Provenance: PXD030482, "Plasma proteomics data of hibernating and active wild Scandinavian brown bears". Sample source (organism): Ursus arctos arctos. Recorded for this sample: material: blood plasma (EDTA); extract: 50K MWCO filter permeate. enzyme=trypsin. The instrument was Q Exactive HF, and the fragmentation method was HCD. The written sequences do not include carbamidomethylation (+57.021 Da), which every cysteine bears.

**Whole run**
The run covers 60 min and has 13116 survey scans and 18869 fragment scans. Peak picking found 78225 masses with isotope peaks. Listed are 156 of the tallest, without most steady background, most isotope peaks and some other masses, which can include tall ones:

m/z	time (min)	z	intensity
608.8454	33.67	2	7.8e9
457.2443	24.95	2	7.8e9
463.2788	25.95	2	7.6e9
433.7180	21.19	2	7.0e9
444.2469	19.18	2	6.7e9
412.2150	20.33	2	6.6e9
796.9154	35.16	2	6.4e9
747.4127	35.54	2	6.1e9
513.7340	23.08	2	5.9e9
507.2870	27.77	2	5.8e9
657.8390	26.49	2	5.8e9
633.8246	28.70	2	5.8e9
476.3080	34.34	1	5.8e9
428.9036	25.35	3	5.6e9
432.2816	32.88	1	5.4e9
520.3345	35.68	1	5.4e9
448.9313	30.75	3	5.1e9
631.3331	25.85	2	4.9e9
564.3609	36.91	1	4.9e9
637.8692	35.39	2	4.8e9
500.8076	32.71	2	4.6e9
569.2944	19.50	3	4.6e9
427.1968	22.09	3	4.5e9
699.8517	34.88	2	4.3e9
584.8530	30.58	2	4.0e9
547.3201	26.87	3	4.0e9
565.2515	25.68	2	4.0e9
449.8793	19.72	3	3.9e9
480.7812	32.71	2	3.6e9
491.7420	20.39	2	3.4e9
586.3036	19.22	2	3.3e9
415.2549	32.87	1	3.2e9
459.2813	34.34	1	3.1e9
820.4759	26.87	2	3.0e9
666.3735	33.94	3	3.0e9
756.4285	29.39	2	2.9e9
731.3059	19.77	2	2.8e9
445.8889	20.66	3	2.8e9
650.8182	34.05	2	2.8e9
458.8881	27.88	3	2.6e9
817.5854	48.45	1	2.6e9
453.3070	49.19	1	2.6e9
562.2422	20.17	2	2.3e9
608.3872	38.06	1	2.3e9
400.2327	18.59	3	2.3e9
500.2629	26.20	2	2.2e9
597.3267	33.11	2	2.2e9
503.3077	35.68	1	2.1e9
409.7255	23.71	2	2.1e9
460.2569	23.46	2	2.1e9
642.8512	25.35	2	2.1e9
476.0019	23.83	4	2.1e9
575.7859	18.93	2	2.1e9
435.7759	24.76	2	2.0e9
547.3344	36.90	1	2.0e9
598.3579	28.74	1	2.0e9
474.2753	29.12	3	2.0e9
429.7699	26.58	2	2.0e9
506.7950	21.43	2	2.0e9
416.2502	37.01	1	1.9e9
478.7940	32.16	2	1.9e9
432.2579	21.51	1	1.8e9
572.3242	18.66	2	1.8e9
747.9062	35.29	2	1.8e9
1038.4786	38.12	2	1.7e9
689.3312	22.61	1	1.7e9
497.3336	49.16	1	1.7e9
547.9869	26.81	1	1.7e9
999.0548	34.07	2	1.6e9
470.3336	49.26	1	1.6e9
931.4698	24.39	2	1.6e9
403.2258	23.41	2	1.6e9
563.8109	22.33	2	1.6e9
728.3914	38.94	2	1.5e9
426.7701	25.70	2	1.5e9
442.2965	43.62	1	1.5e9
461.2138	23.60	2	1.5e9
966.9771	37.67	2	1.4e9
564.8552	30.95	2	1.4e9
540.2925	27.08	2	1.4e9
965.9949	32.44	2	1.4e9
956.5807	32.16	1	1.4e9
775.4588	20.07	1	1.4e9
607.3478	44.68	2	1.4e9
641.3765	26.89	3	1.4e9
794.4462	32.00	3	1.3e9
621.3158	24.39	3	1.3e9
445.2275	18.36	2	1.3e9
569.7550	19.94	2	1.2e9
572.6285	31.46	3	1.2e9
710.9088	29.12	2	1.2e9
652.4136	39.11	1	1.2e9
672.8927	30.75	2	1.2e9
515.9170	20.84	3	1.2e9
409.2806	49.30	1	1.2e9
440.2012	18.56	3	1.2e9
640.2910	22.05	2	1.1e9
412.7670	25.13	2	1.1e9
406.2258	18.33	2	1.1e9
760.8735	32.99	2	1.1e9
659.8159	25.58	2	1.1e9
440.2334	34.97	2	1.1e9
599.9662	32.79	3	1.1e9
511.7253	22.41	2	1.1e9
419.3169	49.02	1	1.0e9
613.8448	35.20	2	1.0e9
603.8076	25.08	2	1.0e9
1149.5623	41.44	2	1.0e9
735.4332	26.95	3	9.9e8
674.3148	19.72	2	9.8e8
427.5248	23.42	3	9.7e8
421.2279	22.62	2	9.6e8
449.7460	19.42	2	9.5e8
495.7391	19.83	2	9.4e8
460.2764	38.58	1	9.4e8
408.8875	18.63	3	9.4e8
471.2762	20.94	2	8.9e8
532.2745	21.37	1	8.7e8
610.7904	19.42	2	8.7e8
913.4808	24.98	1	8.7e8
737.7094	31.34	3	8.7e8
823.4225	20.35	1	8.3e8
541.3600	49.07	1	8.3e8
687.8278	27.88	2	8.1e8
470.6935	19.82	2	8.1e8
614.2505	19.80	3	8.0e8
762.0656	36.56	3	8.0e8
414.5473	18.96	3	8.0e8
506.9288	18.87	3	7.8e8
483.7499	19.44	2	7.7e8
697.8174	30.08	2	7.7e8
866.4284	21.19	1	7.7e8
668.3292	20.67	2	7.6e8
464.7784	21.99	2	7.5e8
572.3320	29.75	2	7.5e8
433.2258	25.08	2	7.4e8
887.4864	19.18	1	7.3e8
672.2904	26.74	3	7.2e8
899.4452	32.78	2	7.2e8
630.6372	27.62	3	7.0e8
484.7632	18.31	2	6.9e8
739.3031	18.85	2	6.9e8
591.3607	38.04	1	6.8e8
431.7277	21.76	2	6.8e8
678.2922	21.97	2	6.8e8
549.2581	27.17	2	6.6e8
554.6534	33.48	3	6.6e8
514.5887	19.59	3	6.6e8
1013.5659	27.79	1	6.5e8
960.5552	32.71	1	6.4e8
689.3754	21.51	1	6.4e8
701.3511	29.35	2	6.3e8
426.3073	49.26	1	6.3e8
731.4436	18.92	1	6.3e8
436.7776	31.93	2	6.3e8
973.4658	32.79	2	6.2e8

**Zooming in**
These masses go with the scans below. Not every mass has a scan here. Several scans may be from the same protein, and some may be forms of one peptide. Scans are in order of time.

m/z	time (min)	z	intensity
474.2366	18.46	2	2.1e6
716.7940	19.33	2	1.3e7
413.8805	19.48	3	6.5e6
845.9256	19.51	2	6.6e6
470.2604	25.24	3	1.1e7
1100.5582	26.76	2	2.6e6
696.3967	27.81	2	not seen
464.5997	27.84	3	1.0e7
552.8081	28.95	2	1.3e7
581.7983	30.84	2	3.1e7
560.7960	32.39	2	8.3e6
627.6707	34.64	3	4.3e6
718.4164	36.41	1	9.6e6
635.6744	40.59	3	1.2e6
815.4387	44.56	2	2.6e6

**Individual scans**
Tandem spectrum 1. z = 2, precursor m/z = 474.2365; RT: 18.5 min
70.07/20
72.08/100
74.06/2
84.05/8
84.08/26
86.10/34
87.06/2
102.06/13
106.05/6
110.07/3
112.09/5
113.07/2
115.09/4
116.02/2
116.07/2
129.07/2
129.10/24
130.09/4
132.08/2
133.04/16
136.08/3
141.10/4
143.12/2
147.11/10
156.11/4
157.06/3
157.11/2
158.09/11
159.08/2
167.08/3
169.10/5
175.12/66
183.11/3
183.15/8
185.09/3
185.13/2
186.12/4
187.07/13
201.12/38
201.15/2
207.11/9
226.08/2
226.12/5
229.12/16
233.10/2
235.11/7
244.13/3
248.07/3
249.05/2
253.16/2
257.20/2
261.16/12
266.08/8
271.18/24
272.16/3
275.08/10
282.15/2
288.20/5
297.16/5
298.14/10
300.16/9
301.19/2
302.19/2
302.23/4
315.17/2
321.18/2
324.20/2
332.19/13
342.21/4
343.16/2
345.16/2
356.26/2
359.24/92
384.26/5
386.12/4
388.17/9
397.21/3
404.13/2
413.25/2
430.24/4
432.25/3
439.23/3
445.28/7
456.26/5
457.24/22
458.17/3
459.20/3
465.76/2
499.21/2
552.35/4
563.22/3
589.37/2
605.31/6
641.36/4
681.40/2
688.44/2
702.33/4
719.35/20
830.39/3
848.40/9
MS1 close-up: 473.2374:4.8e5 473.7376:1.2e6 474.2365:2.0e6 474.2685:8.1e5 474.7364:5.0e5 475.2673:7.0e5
Top hit: VENCLANK
ID confidence: 99%
Protein: Alpha-2-macroglobulin (LOC103669158, A0A384CLK6, Ursus maritimus)
Peak identities: 72.08 imm V; 201.12 a2; 86.10 imm L/I; 84.08 imm K-NH3; 129.10 y1-H2O; 719.35 y6; 133.04 imm C(cam); 229.12 b2; 102.06 imm E; 332.19 y3; 261.16 y2; 147.11 y1; 388.17 int(NCL); 848.40 y7; 84.05 imm E-H2O; 445.28 y4; 605.31 y5; 702.33 y6-NH3; 130.09 y1-NH3; 386.12 int(ENC-H2O); 244.13 y2-NH3; 459.20 int(NCLA); 830.39 y7-H2O; 315.17 a3; 87.06 imm N; 404.13 int(ENC); 345.16 int(CLA)

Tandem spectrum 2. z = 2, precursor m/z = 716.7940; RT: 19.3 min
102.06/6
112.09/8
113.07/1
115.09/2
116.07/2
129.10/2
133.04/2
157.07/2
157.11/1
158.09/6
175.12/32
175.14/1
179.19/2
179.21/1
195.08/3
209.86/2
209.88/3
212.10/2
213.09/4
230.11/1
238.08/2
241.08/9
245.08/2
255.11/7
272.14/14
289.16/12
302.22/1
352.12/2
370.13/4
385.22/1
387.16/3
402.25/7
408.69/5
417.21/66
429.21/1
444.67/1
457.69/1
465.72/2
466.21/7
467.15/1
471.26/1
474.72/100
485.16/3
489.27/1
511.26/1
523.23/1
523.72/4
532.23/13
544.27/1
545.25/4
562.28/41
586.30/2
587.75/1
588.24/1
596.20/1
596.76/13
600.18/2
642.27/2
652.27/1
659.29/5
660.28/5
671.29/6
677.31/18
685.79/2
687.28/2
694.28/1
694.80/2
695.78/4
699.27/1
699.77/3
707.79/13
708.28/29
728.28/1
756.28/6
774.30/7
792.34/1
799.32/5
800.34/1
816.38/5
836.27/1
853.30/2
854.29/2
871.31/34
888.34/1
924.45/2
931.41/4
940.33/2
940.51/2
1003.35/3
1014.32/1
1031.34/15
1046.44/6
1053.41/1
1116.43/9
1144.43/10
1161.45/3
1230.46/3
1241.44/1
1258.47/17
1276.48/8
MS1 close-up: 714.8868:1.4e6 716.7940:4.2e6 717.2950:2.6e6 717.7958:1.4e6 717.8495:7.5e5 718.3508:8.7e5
Top hit: [Gln->pyro-Glu]-QEEDDRDCINR
ID confidence: 99%
Protein: Alpha-2-macroglobulin (LOC103669158, A0A384CLK6, Ursus maritimus)
Peak identities: 474.72 y7^2; 417.21 y6^2; 562.28 y4; 871.31 b7; 175.12 y1; 708.28 parent-NH3^2; 677.31 y5; 1258.47 b10; 1031.34 b8; 272.14 y2-NH3; 532.23 y8^2; 707.79 parent-H2O^2; 596.76 y9^2; 289.16 y2; 1144.43 b9; 241.08 b2; 1116.43 a9; 112.09 imm R-NH3; 466.21 y7-NH3^2; 402.25 y3; 102.06 imm E; 158.09 y1-NH3; 756.28 b6; 1046.44 y8-NH3; 816.38 y6-NH3; 659.29 y5-H2O; 660.28 y5-NH3; 408.69 y6-NH3^2; 931.41 y7-NH3; 545.25 y4-NH3; 370.13 b6-NH3^2; 213.09 a2; 523.72 y8-NH3^2; 387.16 int(DDR); 1003.35 a8; 485.16 b4; 245.08 int(ED); 465.72 y7-H2O^2; 133.04 imm C(cam); 352.12 b3-H2O; 854.29 b7-NH3; 600.18 b5; 853.30 b7-H2O; 588.24 y9-NH3^2; 544.27 y4-H2O; 523.23 y8-H2O^2; 467.15 b4-H2O; 728.28 a6; 1014.32 b8-NH3; 1241.44 b10-NH3; 385.22 y3-NH3; 157.11 y1-H2O; 587.75 y9-H2O^2; 652.27 y10-H2O^2

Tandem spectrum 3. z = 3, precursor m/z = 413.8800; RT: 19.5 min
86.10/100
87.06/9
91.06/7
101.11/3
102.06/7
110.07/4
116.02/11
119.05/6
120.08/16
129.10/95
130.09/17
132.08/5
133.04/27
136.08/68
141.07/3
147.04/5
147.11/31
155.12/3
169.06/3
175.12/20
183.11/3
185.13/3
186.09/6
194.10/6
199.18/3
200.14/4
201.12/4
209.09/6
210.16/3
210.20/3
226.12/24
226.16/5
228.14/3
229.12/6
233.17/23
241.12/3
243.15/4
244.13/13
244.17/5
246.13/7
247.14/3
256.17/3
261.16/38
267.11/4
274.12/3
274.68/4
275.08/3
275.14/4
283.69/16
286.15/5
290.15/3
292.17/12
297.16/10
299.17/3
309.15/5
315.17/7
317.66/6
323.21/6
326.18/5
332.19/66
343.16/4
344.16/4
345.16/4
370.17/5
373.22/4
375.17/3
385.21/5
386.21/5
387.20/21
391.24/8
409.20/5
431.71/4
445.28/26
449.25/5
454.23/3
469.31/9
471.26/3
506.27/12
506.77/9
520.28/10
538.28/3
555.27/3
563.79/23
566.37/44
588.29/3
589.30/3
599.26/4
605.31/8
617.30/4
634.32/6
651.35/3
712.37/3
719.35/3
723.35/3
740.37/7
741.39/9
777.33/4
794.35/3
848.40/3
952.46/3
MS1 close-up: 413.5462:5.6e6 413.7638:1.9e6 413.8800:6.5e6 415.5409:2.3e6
Top hit: YKVENCLANK with an M+1 precursor
ID confidence: 99%
Protein: Alpha-2-macroglobulin (LOC103669158, A0A384CLK6, Ursus maritimus)
Peak identities: 86.10 imm L/I; 129.10 y1-H2O; 136.08 imm Y; 332.19 y3; 261.16 y2; 147.11 y1; 133.04 imm C(cam); 445.28 y4; 130.09 y1-NH3; 244.13 y2-NH3; 292.17 b2; 520.28 b4; 87.06 imm N; 605.31 y5; 391.24 b3; 315.17 y3-NH3; 246.13 int(CL-CO); 102.06 imm E; 186.09 int(AN); 229.12 int(VE); 317.66 b5^2; 634.32 b5; 309.15 b5-NH3^2; 275.14 b2-NH3; 201.12 int(VE-CO); 243.15 y2-H2O; 345.16 int(CLA); 343.16 int(VEN); 373.22 b3-H2O; 777.33 b6-NH3; 617.30 b5-NH3; 274.12 int(CL); 848.40 y7; 185.13 int(LA); 794.35 b6; 101.11 imm K; 719.35 y6; 275.08 int(NC); 299.17 int(LAN); 471.26 int(KVEN); 588.29 y5-NH3; 538.28 y9^2

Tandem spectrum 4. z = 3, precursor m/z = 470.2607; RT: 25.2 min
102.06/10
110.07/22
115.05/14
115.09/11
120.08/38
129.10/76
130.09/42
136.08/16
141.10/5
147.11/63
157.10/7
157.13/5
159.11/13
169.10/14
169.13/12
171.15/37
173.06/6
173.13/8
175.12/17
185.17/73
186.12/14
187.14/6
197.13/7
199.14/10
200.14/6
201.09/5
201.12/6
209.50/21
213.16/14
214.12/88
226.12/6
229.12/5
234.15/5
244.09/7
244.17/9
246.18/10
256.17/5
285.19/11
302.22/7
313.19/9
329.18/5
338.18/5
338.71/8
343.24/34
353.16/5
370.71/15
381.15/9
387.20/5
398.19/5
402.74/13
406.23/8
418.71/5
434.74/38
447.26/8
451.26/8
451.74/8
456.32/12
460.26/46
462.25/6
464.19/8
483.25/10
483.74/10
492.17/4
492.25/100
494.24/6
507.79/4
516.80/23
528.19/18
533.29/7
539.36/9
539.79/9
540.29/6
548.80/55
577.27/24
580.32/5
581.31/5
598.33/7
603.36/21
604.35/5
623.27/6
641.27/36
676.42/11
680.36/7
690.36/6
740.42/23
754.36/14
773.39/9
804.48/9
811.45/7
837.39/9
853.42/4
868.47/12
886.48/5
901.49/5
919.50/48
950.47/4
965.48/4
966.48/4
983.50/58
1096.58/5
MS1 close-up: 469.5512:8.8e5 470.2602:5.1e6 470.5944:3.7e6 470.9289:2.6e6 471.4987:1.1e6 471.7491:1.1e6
Top hit: GGVVLN[Deamidated]GAHM[Oxidation]LPVK
ID confidence: 99%
Protein: Alpha-2-macroglobulin (LOC103669158, A0A384CLK6, Ursus maritimus)
Peak identities: 492.25 y9^2; 214.12 b3; 129.10 y1-H2O; 185.17 int(VL-CO); 147.11 y1; 983.50 y9; 548.80 y10^2; 919.50 y9-CH4SO; 460.26 y9-CH4SO^2; 130.09 y1-NH3; 434.74 y8^2; 171.15 int(VV-CO); 343.24 y3; 740.42 y6; 516.80 y10-CH4SO^2; 110.07 imm H; 603.36 y5; 370.71 y6^2; 186.12 a3; 115.05 b2; 213.16 int(VL); 402.74 y8-CH4SO^2; 456.32 y4; 169.13 int(PV-CO); 868.47 y8; 285.19 a4; 246.18 y2; 199.14 int(VV); 483.74 y9-NH3^2; 313.19 b4; 539.36 y5-CH4SO; 381.15 int(N[Deamidated]GAH); 804.48 y8-CH4SO; 406.23 y7^2; 338.71 y6-CH4SO^2; 157.10 int(GV); 197.13 int(PV); 244.09 int(N[Deamidated]GA); 811.45 y7; 201.12 int(LN[Deamidated]-CO); 173.06 int(N[Deamidated]G); 540.29 y10-NH3^2; 256.17 int(GVV); 1096.58 y10; 229.12 int(LN[Deamidated]); 580.32 b7-H2O; 398.19 int(HM[Oxidation]L); 966.48 y9-NH3

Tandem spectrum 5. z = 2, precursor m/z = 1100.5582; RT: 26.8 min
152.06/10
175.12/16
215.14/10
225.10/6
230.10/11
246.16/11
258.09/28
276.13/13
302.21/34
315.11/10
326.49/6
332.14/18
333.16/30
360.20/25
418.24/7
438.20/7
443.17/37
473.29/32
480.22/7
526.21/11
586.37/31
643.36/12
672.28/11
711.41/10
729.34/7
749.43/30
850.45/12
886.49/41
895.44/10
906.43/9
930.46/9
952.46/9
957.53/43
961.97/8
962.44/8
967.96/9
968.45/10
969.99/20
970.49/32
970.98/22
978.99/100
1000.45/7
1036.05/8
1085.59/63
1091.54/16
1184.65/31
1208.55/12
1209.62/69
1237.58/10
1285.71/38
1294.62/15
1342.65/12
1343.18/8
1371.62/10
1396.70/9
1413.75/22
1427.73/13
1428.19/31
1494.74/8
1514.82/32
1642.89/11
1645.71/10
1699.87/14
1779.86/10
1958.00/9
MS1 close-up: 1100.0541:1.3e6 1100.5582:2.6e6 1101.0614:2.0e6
Top hit: ELPCGQTQTVQAHYILNAR with an M+1 precursor
ID confidence: 99%
Protein: Alpha-2-macroglobulin (LOC103669158, A0A384CLK6, Ursus maritimus)
Peak identities: 978.99 y17^2; 1085.59 y9; 957.53 y8; 886.49 y7; 1285.71 y11; 443.17 int(PCGQ); 1514.82 y13; 473.29 y4; 970.49 y17-NH3^2; 586.37 y5; 1184.65 y10; 749.43 y6; 258.09 int(PC); 360.20 y3; 1413.75 y12; 969.99 y17-H2O^2; 175.12 y1; 1091.54 parent-NH3^2; 1699.87 y15; 643.36 y11^2; 850.45 y15^2; 672.28 int(PCGQTQ); 230.10 int(PC-CO); 1642.89 y14; 246.16 y2; 215.14 a2; 315.11 int(PCG); 930.46 y16^2

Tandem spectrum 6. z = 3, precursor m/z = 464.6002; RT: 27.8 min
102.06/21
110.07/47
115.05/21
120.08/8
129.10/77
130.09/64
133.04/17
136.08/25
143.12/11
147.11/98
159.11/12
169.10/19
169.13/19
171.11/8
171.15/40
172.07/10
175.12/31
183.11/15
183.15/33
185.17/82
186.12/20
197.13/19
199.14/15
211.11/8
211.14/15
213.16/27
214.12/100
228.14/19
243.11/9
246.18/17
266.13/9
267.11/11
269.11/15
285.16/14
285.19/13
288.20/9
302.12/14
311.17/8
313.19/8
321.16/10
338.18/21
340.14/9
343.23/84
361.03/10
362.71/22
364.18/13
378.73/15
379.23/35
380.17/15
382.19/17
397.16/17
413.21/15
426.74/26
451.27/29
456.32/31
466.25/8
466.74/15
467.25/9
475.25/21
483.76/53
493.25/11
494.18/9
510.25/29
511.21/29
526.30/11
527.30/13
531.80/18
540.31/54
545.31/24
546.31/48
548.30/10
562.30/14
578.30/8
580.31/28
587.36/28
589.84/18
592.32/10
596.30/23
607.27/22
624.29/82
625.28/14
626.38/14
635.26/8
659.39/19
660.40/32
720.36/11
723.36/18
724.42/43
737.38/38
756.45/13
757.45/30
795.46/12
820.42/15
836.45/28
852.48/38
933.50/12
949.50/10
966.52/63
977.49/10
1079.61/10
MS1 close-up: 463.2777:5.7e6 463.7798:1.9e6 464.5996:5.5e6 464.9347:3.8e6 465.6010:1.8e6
Compared with scan 4, the neutral mass is about 16.98 Da lighter. Shared peaks include scan 4's b2, b3, b4, y1, y2, y3 and y4. Moved by the same mass, divided by the ion's charge: scan 4's y9 to 966.52, y9^2 to 483.76, y10 to 1079.61.
Top hit: GGVVLNGAHMLPVK
ID confidence: 99%
Protein: Alpha-2-macroglobulin (LOC103669158, A0A384CLK6, Ursus maritimus)
Peak identities: 214.12 b3; 147.11 y1; 343.23 y3; 129.10 y1-H2O; 130.09 y1-NH3; 966.52 y9; 483.76 y9^2; 110.07 imm H; 724.42 y6; 852.48 y8; 456.32 y4; 587.36 y5; 580.31 b7-NH3; 426.74 y8^2; 362.71 y6^2; 115.05 b2; 475.25 y9-NH3^2; 186.12 a3; 589.84 y11^2; 531.80 y10-NH3^2; 382.19 int(HML); 397.16 int(GAHM); 246.18 y2; 285.16 int(LNG); 285.19 a4; 795.46 y7; 1079.61 y10; 949.50 y9-NH3; 340.14 int(AHM); 243.11 int(NGA); 266.13 int(GAH); 313.19 b4

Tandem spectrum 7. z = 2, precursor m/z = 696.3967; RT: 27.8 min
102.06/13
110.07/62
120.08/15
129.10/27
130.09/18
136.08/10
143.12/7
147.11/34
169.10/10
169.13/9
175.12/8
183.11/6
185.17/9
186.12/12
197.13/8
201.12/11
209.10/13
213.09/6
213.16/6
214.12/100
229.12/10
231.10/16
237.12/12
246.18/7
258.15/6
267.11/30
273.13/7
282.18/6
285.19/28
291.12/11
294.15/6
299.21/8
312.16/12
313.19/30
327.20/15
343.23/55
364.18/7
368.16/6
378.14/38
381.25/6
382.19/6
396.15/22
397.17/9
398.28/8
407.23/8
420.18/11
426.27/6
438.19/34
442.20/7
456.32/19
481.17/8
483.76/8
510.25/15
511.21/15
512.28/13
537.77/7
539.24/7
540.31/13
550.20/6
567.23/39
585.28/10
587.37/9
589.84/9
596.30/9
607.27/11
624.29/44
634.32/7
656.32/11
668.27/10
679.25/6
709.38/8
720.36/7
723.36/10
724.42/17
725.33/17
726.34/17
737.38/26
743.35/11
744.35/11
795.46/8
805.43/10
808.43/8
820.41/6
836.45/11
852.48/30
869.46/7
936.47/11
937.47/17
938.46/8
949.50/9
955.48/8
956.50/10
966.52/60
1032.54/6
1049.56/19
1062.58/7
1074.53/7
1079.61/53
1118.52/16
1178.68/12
The same neutral mass as scan 6, in a different charge state and at about the same time. Shared peaks include scan 6's y5, y6, y7, y8, y9, y9^2, y10 and y11^2.
Top hit: GGVVLNGAHMLPVK
ID confidence: 99%
Protein: Alpha-2-macroglobulin (LOC103669158, A0A384CLK6, Ursus maritimus)
Peak identities: 214.12 b3; 110.07 imm H; 966.52 y9; 343.23 y3; 1079.61 y10; 147.11 y1; 313.19 b4; 852.48 y8; 285.19 a4; 129.10 y1-H2O; 1049.56 b11; 456.32 y4; 130.09 y1-NH3; 724.42 y6; 327.20 int(VLN); 540.31 b6; 186.12 a3; 1178.68 y11; 936.47 b10; 805.43 b9; 185.17 int(VL-CO); 587.37 y5; 169.13 int(PV-CO); 949.50 y9-NH3; 397.17 int(GAHM); 589.84 y11^2; 795.46 y7; 398.28 a5; 197.13 int(PV); 483.76 y9^2; 1062.58 y10-NH3; 246.18 y2; 382.19 int(HML); 426.27 b5; 213.16 int(VL); 1032.54 b11-NH3
Likely interfering peptide: HAFTGAASVESASGEAVHVEK/3 at m/z 695.34, with 209.10 b2; 512.28 y4; 585.28 b6; 656.32 b7; 743.35 b8

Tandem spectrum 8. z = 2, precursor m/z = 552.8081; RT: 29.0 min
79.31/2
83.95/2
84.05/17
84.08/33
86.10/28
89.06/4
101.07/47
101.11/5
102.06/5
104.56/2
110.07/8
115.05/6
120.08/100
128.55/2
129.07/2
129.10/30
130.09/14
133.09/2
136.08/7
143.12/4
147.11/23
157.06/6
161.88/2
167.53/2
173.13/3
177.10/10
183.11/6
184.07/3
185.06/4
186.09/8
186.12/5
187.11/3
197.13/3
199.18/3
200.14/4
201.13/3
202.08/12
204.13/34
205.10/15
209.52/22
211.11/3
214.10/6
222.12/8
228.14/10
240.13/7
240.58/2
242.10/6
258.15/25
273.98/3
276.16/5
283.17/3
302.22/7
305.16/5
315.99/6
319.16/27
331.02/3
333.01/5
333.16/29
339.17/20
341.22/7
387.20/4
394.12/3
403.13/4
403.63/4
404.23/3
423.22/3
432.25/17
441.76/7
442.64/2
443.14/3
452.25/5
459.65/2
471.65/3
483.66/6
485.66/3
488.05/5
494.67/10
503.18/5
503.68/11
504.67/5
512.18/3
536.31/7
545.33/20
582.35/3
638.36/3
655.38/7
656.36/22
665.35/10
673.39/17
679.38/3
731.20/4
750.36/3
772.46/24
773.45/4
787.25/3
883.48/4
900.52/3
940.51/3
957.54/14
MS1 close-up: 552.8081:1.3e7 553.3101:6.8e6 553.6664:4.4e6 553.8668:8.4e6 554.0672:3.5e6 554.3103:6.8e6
Top hit: FGQVQLLDGK
ID confidence: 99%
Protein: Alpha-2-macroglobulin (LOC103669158, A0A384CLK6, Ursus maritimus)
Peak identities: 120.08 imm F; 101.07 imm Q; 204.13 y2; 84.08 imm K-NH3; 129.10 y1-H2O; 333.16 b3; 86.10 imm L/I; 319.16 y3; 772.46 y7; 147.11 y1; 656.36 y6-NH3; 545.33 y5; 432.25 y4; 673.39 y6; 84.05 imm Q-NH3; 205.10 b2; 130.09 y1-NH3; 957.54 y9; 228.14 int(QV); 177.10 a2; 186.09 int(GQ); 441.76 y8-H2O^2; 655.38 y6-H2O; 341.22 int(VQL); 186.12 y2-H2O; 101.11 imm K; 305.16 a3; 200.14 int(QV-CO); 187.11 y2-NH3; 940.51 y9-NH3; 900.52 y8

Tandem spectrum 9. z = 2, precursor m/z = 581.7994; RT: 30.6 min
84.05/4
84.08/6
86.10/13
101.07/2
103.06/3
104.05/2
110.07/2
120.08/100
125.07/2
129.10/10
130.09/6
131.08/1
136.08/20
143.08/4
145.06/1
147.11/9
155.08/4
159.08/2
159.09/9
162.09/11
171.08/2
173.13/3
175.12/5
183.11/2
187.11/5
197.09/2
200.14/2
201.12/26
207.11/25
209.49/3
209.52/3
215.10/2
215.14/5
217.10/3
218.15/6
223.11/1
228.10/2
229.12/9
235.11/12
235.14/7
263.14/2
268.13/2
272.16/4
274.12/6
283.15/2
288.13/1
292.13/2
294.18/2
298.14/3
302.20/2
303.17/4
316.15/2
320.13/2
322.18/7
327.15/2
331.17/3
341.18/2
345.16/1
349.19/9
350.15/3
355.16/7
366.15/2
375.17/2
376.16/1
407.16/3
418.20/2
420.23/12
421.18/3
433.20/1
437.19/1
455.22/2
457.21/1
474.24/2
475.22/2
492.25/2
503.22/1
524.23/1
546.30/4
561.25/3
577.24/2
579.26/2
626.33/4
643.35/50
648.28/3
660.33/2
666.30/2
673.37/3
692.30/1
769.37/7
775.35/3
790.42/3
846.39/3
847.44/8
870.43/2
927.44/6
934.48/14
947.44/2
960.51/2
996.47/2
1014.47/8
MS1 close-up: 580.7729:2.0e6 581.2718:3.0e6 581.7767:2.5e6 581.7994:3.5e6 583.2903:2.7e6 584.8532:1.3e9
Top hit: DLSGFPGSLNR
ID confidence: 99%
Protein: Alpha-2-macroglobulin (LOC103669158, A0A384CLK6, Ursus maritimus)
Peak identities: 120.08 imm F; 643.35 y6; 201.12 a2; 934.48 y9; 86.10 imm L/I; 229.12 b2; 847.44 y8; 322.18 y6^2; 355.16 b4-H2O; 274.12 int(SGF-H2O); 175.12 y1; 155.08 int(PG); 626.33 y6-NH3; 546.30 y5; 790.42 y7; 298.14 b3-H2O; 292.13 int(SGF); 316.15 b3; 145.06 int(SG)

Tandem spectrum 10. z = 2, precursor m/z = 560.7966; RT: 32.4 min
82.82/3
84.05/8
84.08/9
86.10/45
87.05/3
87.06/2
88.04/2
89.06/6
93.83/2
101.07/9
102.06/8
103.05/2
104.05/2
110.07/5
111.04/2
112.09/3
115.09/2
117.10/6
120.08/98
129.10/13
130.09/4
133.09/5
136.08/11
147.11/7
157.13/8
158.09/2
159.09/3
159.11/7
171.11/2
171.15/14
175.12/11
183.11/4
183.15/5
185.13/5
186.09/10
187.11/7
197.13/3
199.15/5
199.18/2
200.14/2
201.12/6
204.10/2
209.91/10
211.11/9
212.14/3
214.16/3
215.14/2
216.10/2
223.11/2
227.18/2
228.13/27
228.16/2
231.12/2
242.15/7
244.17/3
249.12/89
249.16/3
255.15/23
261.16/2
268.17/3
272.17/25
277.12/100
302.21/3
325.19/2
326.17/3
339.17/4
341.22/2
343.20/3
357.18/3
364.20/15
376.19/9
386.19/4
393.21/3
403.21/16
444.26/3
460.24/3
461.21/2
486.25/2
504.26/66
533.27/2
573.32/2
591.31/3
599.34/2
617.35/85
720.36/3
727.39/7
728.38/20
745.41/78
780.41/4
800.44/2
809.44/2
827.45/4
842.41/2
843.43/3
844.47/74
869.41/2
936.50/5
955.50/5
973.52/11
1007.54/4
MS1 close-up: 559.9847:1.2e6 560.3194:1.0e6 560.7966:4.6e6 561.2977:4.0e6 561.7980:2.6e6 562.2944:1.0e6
Top hit: FEVQITMPR
ID confidence: 99%
Protein: Alpha-2-macroglobulin (LOC103669158, A0A384CLK6, Ursus maritimus)
Peak identities: 277.12 b2; 120.08 imm F; 249.12 a2; 617.35 y5; 745.41 y6; 844.47 y7; 504.26 y4; 86.10 imm L/I; 228.13 int(VQ); 272.17 y2; 255.15 y2-NH3; 728.38 y6-NH3; 403.21 y3; 364.20 y6-H2O^2; 973.52 y8; 175.12 y1; 101.07 imm Q; 376.19 b3; 84.05 imm E-H2O; 102.06 imm E; 727.39 y6-H2O; 827.45 y7-NH3; 339.17 int(EVQ-H2O); 386.19 y3-NH3; 112.09 imm R-NH3; 197.13 int(IT-H2O); 357.18 int(EVQ); 343.20 int(QIT); 158.09 y1-NH3; 200.14 int(VQ-CO); 599.34 y5-H2O; 486.25 y4-H2O; 325.19 int(QIT-H2O); 215.14 int(IT); 104.05 imm M
Likely interfering peptide: IAGVYEDLLK/2 at m/z 560.82, with 147.11 y1; 185.13 b2; 242.15 b3; 341.22 b4; 780.41 y6; 936.50 y8; 1007.54 y9

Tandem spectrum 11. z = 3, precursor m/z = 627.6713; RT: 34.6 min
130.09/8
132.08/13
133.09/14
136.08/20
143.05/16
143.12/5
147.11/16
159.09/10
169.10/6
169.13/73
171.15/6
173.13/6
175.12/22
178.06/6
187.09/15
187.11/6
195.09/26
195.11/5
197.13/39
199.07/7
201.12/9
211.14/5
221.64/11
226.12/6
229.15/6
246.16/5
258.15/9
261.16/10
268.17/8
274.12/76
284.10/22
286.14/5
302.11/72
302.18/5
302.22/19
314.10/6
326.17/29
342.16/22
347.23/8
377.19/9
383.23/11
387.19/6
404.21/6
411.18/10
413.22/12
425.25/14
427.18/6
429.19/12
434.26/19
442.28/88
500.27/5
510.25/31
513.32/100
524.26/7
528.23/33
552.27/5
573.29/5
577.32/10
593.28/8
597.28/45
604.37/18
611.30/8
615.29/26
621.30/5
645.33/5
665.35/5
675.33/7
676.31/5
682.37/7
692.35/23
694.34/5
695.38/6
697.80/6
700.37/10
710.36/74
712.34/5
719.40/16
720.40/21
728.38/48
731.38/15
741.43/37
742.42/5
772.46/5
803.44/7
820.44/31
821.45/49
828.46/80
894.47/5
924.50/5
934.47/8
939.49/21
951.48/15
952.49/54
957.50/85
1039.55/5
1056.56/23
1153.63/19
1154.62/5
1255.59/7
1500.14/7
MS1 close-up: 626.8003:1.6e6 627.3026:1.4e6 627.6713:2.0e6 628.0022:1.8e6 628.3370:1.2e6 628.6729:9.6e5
Top hit: GHFSVSIPVESDIAPVAR
ID confidence: 99%
Protein: Alpha-2-macroglobulin (LOC103669158, A0A384CLK6, Ursus maritimus)
Peak identities: 513.32 y5; 442.28 y4; 957.50 y9; 828.46 y8; 710.36 b7-H2O; 169.13 int(PV-CO); 728.38 b7; 597.28 b6-H2O; 197.13 int(PV); 741.43 y7; 528.23 int(PVESD); 510.25 b5-H2O; 326.17 int(PVE); 615.29 b6; 195.09 b2; 1056.56 y10; 175.12 y1; 342.16 b3; 939.49 y9-H2O; 1153.63 y11; 425.25 y4-NH3; 429.19 b4; 413.22 b8^2; 221.64 y4^2; 577.32 y11^2; 700.37 a7; 411.18 b4-H2O; 201.12 int(SI); 268.17 int(APV); 1255.59 b12; 173.13 int(SI-CO); 387.19 int(SDIA); 404.21 b8-H2O^2; 169.10 int(AP); 246.16 y2; 924.50 b9; 1039.55 y10-NH3; 211.14 int(IP)
Likely interfering peptide: DWMTDGISSLK/2 at m/z 626.80, with 147.11 y1; 302.11 b2; 347.23 y3; 434.26 y4; 604.37 y6; 719.40 y7; 820.44 y8; 951.48 y9

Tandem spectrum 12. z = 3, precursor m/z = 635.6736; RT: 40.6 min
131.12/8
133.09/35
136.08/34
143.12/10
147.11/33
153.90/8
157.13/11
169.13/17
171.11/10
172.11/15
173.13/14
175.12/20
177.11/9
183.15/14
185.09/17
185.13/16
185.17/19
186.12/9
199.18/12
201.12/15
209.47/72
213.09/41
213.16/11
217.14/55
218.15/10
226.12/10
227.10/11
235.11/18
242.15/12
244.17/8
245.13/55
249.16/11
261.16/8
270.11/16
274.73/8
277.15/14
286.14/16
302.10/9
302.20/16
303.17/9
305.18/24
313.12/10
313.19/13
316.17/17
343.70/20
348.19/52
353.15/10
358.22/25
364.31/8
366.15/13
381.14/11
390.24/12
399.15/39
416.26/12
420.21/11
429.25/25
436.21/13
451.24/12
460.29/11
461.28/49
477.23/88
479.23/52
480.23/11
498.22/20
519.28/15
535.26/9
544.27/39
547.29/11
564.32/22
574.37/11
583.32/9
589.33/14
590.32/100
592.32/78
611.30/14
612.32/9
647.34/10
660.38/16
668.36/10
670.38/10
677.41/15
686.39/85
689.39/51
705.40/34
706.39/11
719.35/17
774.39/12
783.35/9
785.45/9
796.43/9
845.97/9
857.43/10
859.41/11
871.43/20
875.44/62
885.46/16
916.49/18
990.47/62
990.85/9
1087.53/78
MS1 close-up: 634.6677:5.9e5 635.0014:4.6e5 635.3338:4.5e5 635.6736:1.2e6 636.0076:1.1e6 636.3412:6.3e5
Top hit: MLIYAILPDGEVIGDSAK
ID confidence: 99%
Protein: Alpha-2-macroglobulin (LOC103669158, A0A384CLK6, Ursus maritimus)
Peak identities: 590.32 y6; 477.23 y5; 1087.53 y11; 592.32 b5; 875.44 y9; 990.47 y10; 245.13 b2; 217.14 a2; 348.19 int(IYA); 689.39 y7; 544.27 y11^2; 399.15 int(PDGE); 136.08 imm Y; 705.40 b6; 147.11 y1; 358.22 b3; 305.18 y3; 564.32 a5; 498.22 int(PDGEV); 270.11 int(PDG); 286.14 int(GEV); 201.12 y2-NH3; 677.41 a6; 611.30 int(PDGEVI); 390.24 int(LIY); 774.39 y15^2; 420.21 y4; 218.15 y2; 857.43 y9-H2O; 302.10 int(DGE); 535.26 y11-H2O^2
Likely interfering peptide: LFDSDPITVMVPEVVSR/3 at m/z 635.33, with 175.12 y1; 261.16 b2; 460.29 y4; 589.33 y5; 686.39 y6; 785.45 y7; 916.49 y8

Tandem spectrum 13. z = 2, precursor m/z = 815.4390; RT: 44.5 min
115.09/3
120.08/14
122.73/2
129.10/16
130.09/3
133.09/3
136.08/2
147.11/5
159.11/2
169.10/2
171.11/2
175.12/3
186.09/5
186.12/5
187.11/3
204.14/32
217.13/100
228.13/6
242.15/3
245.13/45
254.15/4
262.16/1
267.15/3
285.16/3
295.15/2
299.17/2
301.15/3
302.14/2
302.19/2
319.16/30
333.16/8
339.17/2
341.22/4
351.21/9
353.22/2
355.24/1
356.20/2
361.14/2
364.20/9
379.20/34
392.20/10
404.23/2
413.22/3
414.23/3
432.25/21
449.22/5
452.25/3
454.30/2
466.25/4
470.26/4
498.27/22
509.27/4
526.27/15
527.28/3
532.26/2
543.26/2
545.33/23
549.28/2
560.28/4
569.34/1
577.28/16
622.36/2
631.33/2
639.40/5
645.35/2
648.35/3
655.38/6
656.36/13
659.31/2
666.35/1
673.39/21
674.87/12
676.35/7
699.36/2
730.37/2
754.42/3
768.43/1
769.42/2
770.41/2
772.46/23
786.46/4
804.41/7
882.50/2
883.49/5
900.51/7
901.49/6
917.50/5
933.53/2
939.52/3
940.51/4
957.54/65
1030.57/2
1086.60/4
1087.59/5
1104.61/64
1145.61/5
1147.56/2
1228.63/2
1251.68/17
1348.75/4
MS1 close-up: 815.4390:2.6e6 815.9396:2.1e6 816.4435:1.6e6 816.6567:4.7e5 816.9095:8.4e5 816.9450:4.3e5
Compared with scan 8, this peptide measures about 525.26 Da heavier. The peaks in common include that scan's y2, y3, y4, y5, y6, y7, y8 and y9.
Top hit: [Gln->pyro-Glu]-QGIPFFGQVQLLDGK
ID confidence: 99%
Protein: Alpha-2-macroglobulin (LOC103669158, A0A384CLK6, Ursus maritimus)
Peak identities: 217.13 int(PF-CO); 957.54 y9; 1104.61 y10; 245.13 int(PF); 379.20 b4; 204.14 y2; 319.16 y3; 545.33 y5; 772.46 y7; 498.27 a5; 432.25 y4; 673.39 y6; 1251.68 y11; 129.10 y1-H2O; 577.28 int(PFFGQ); 526.27 b5; 120.08 imm F; 656.36 y6-NH3; 674.87 y12^2; 392.20 int(PFF); 351.21 a4; 333.16 int(FGQ); 900.51 y8; 676.35 int(PFFGQV); 228.13 int(QV); 655.38 y6-H2O; 1087.59 y10-NH3; 186.09 int(GQ); 147.11 y1; 449.22 int(PFFG); 186.12 y2-H2O; 883.49 y8-NH3; 341.22 int(VQL); 254.15 a3; 1086.60 y10-H2O; 470.26 int(QLLD); 940.51 y9-NH3; 267.15 int(FF-CO); 187.11 y2-NH3; 130.09 y1-NH3; 242.15 int(QL); 285.16 int(GQV); 939.52 y9-H2O; 301.15 y3-H2O; 414.23 y4-H2O; 413.22 int(GQVQ); 295.15 int(FF); 882.50 y8-H2O; 171.11 int(GI); 302.14 y3-NH3; 454.30 int(VQLL); 355.24 int(QLL); 666.35 y12-NH3^2

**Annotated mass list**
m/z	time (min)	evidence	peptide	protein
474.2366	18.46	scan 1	VENCLANK	Alpha-2-macroglobulin (A0A384CLK6)
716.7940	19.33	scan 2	[Gln->pyro-Glu]-QEEDDRDCINR	Alpha-2-macroglobulin (A0A384CLK6)
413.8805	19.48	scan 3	YKVENCLANK with an M+1 precursor	Alpha-2-macroglobulin (A0A384CLK6)
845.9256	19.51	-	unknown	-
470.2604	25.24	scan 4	GGVVLN[Deamidated]GAHM[Oxidation]LPVK	Alpha-2-macroglobulin (A0A384CLK6)
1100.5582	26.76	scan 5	ELPCGQTQTVQAHYILNAR with an M+1 precursor	Alpha-2-macroglobulin (A0A384CLK6)
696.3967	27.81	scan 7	GGVVLNGAHMLPVK	Alpha-2-macroglobulin (A0A384CLK6)
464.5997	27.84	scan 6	GGVVLNGAHMLPVK	Alpha-2-macroglobulin (A0A384CLK6)
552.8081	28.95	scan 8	FGQVQLLDGK	Alpha-2-macroglobulin (A0A384CLK6)
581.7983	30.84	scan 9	DLSGFPGSLNR	Alpha-2-macroglobulin (A0A384CLK6)
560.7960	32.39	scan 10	FEVQITMPR	Alpha-2-macroglobulin (A0A384CLK6)
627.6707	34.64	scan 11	GHFSVSIPVESDIAPVAR	Alpha-2-macroglobulin (A0A384CLK6)
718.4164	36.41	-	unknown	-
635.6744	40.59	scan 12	MLIYAILPDGEVIGDSAK	Alpha-2-macroglobulin (A0A384CLK6)
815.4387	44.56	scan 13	[Gln->pyro-Glu]-QGIPFFGQVQLLDGK	Alpha-2-macroglobulin (A0A384CLK6)

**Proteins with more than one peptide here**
- Scans 1, 2, 3, 4, 5, 6, 7, 8, 9, 10, 11, 12 and 13: 11 peptides of Alpha-2-macroglobulin (LOC103669158, A0A384CLK6, Ursus maritimus). These scans cover residues 254-262, 386-400, 492-510, 528-541, 547-592 and 651-672 of its 1500 residues.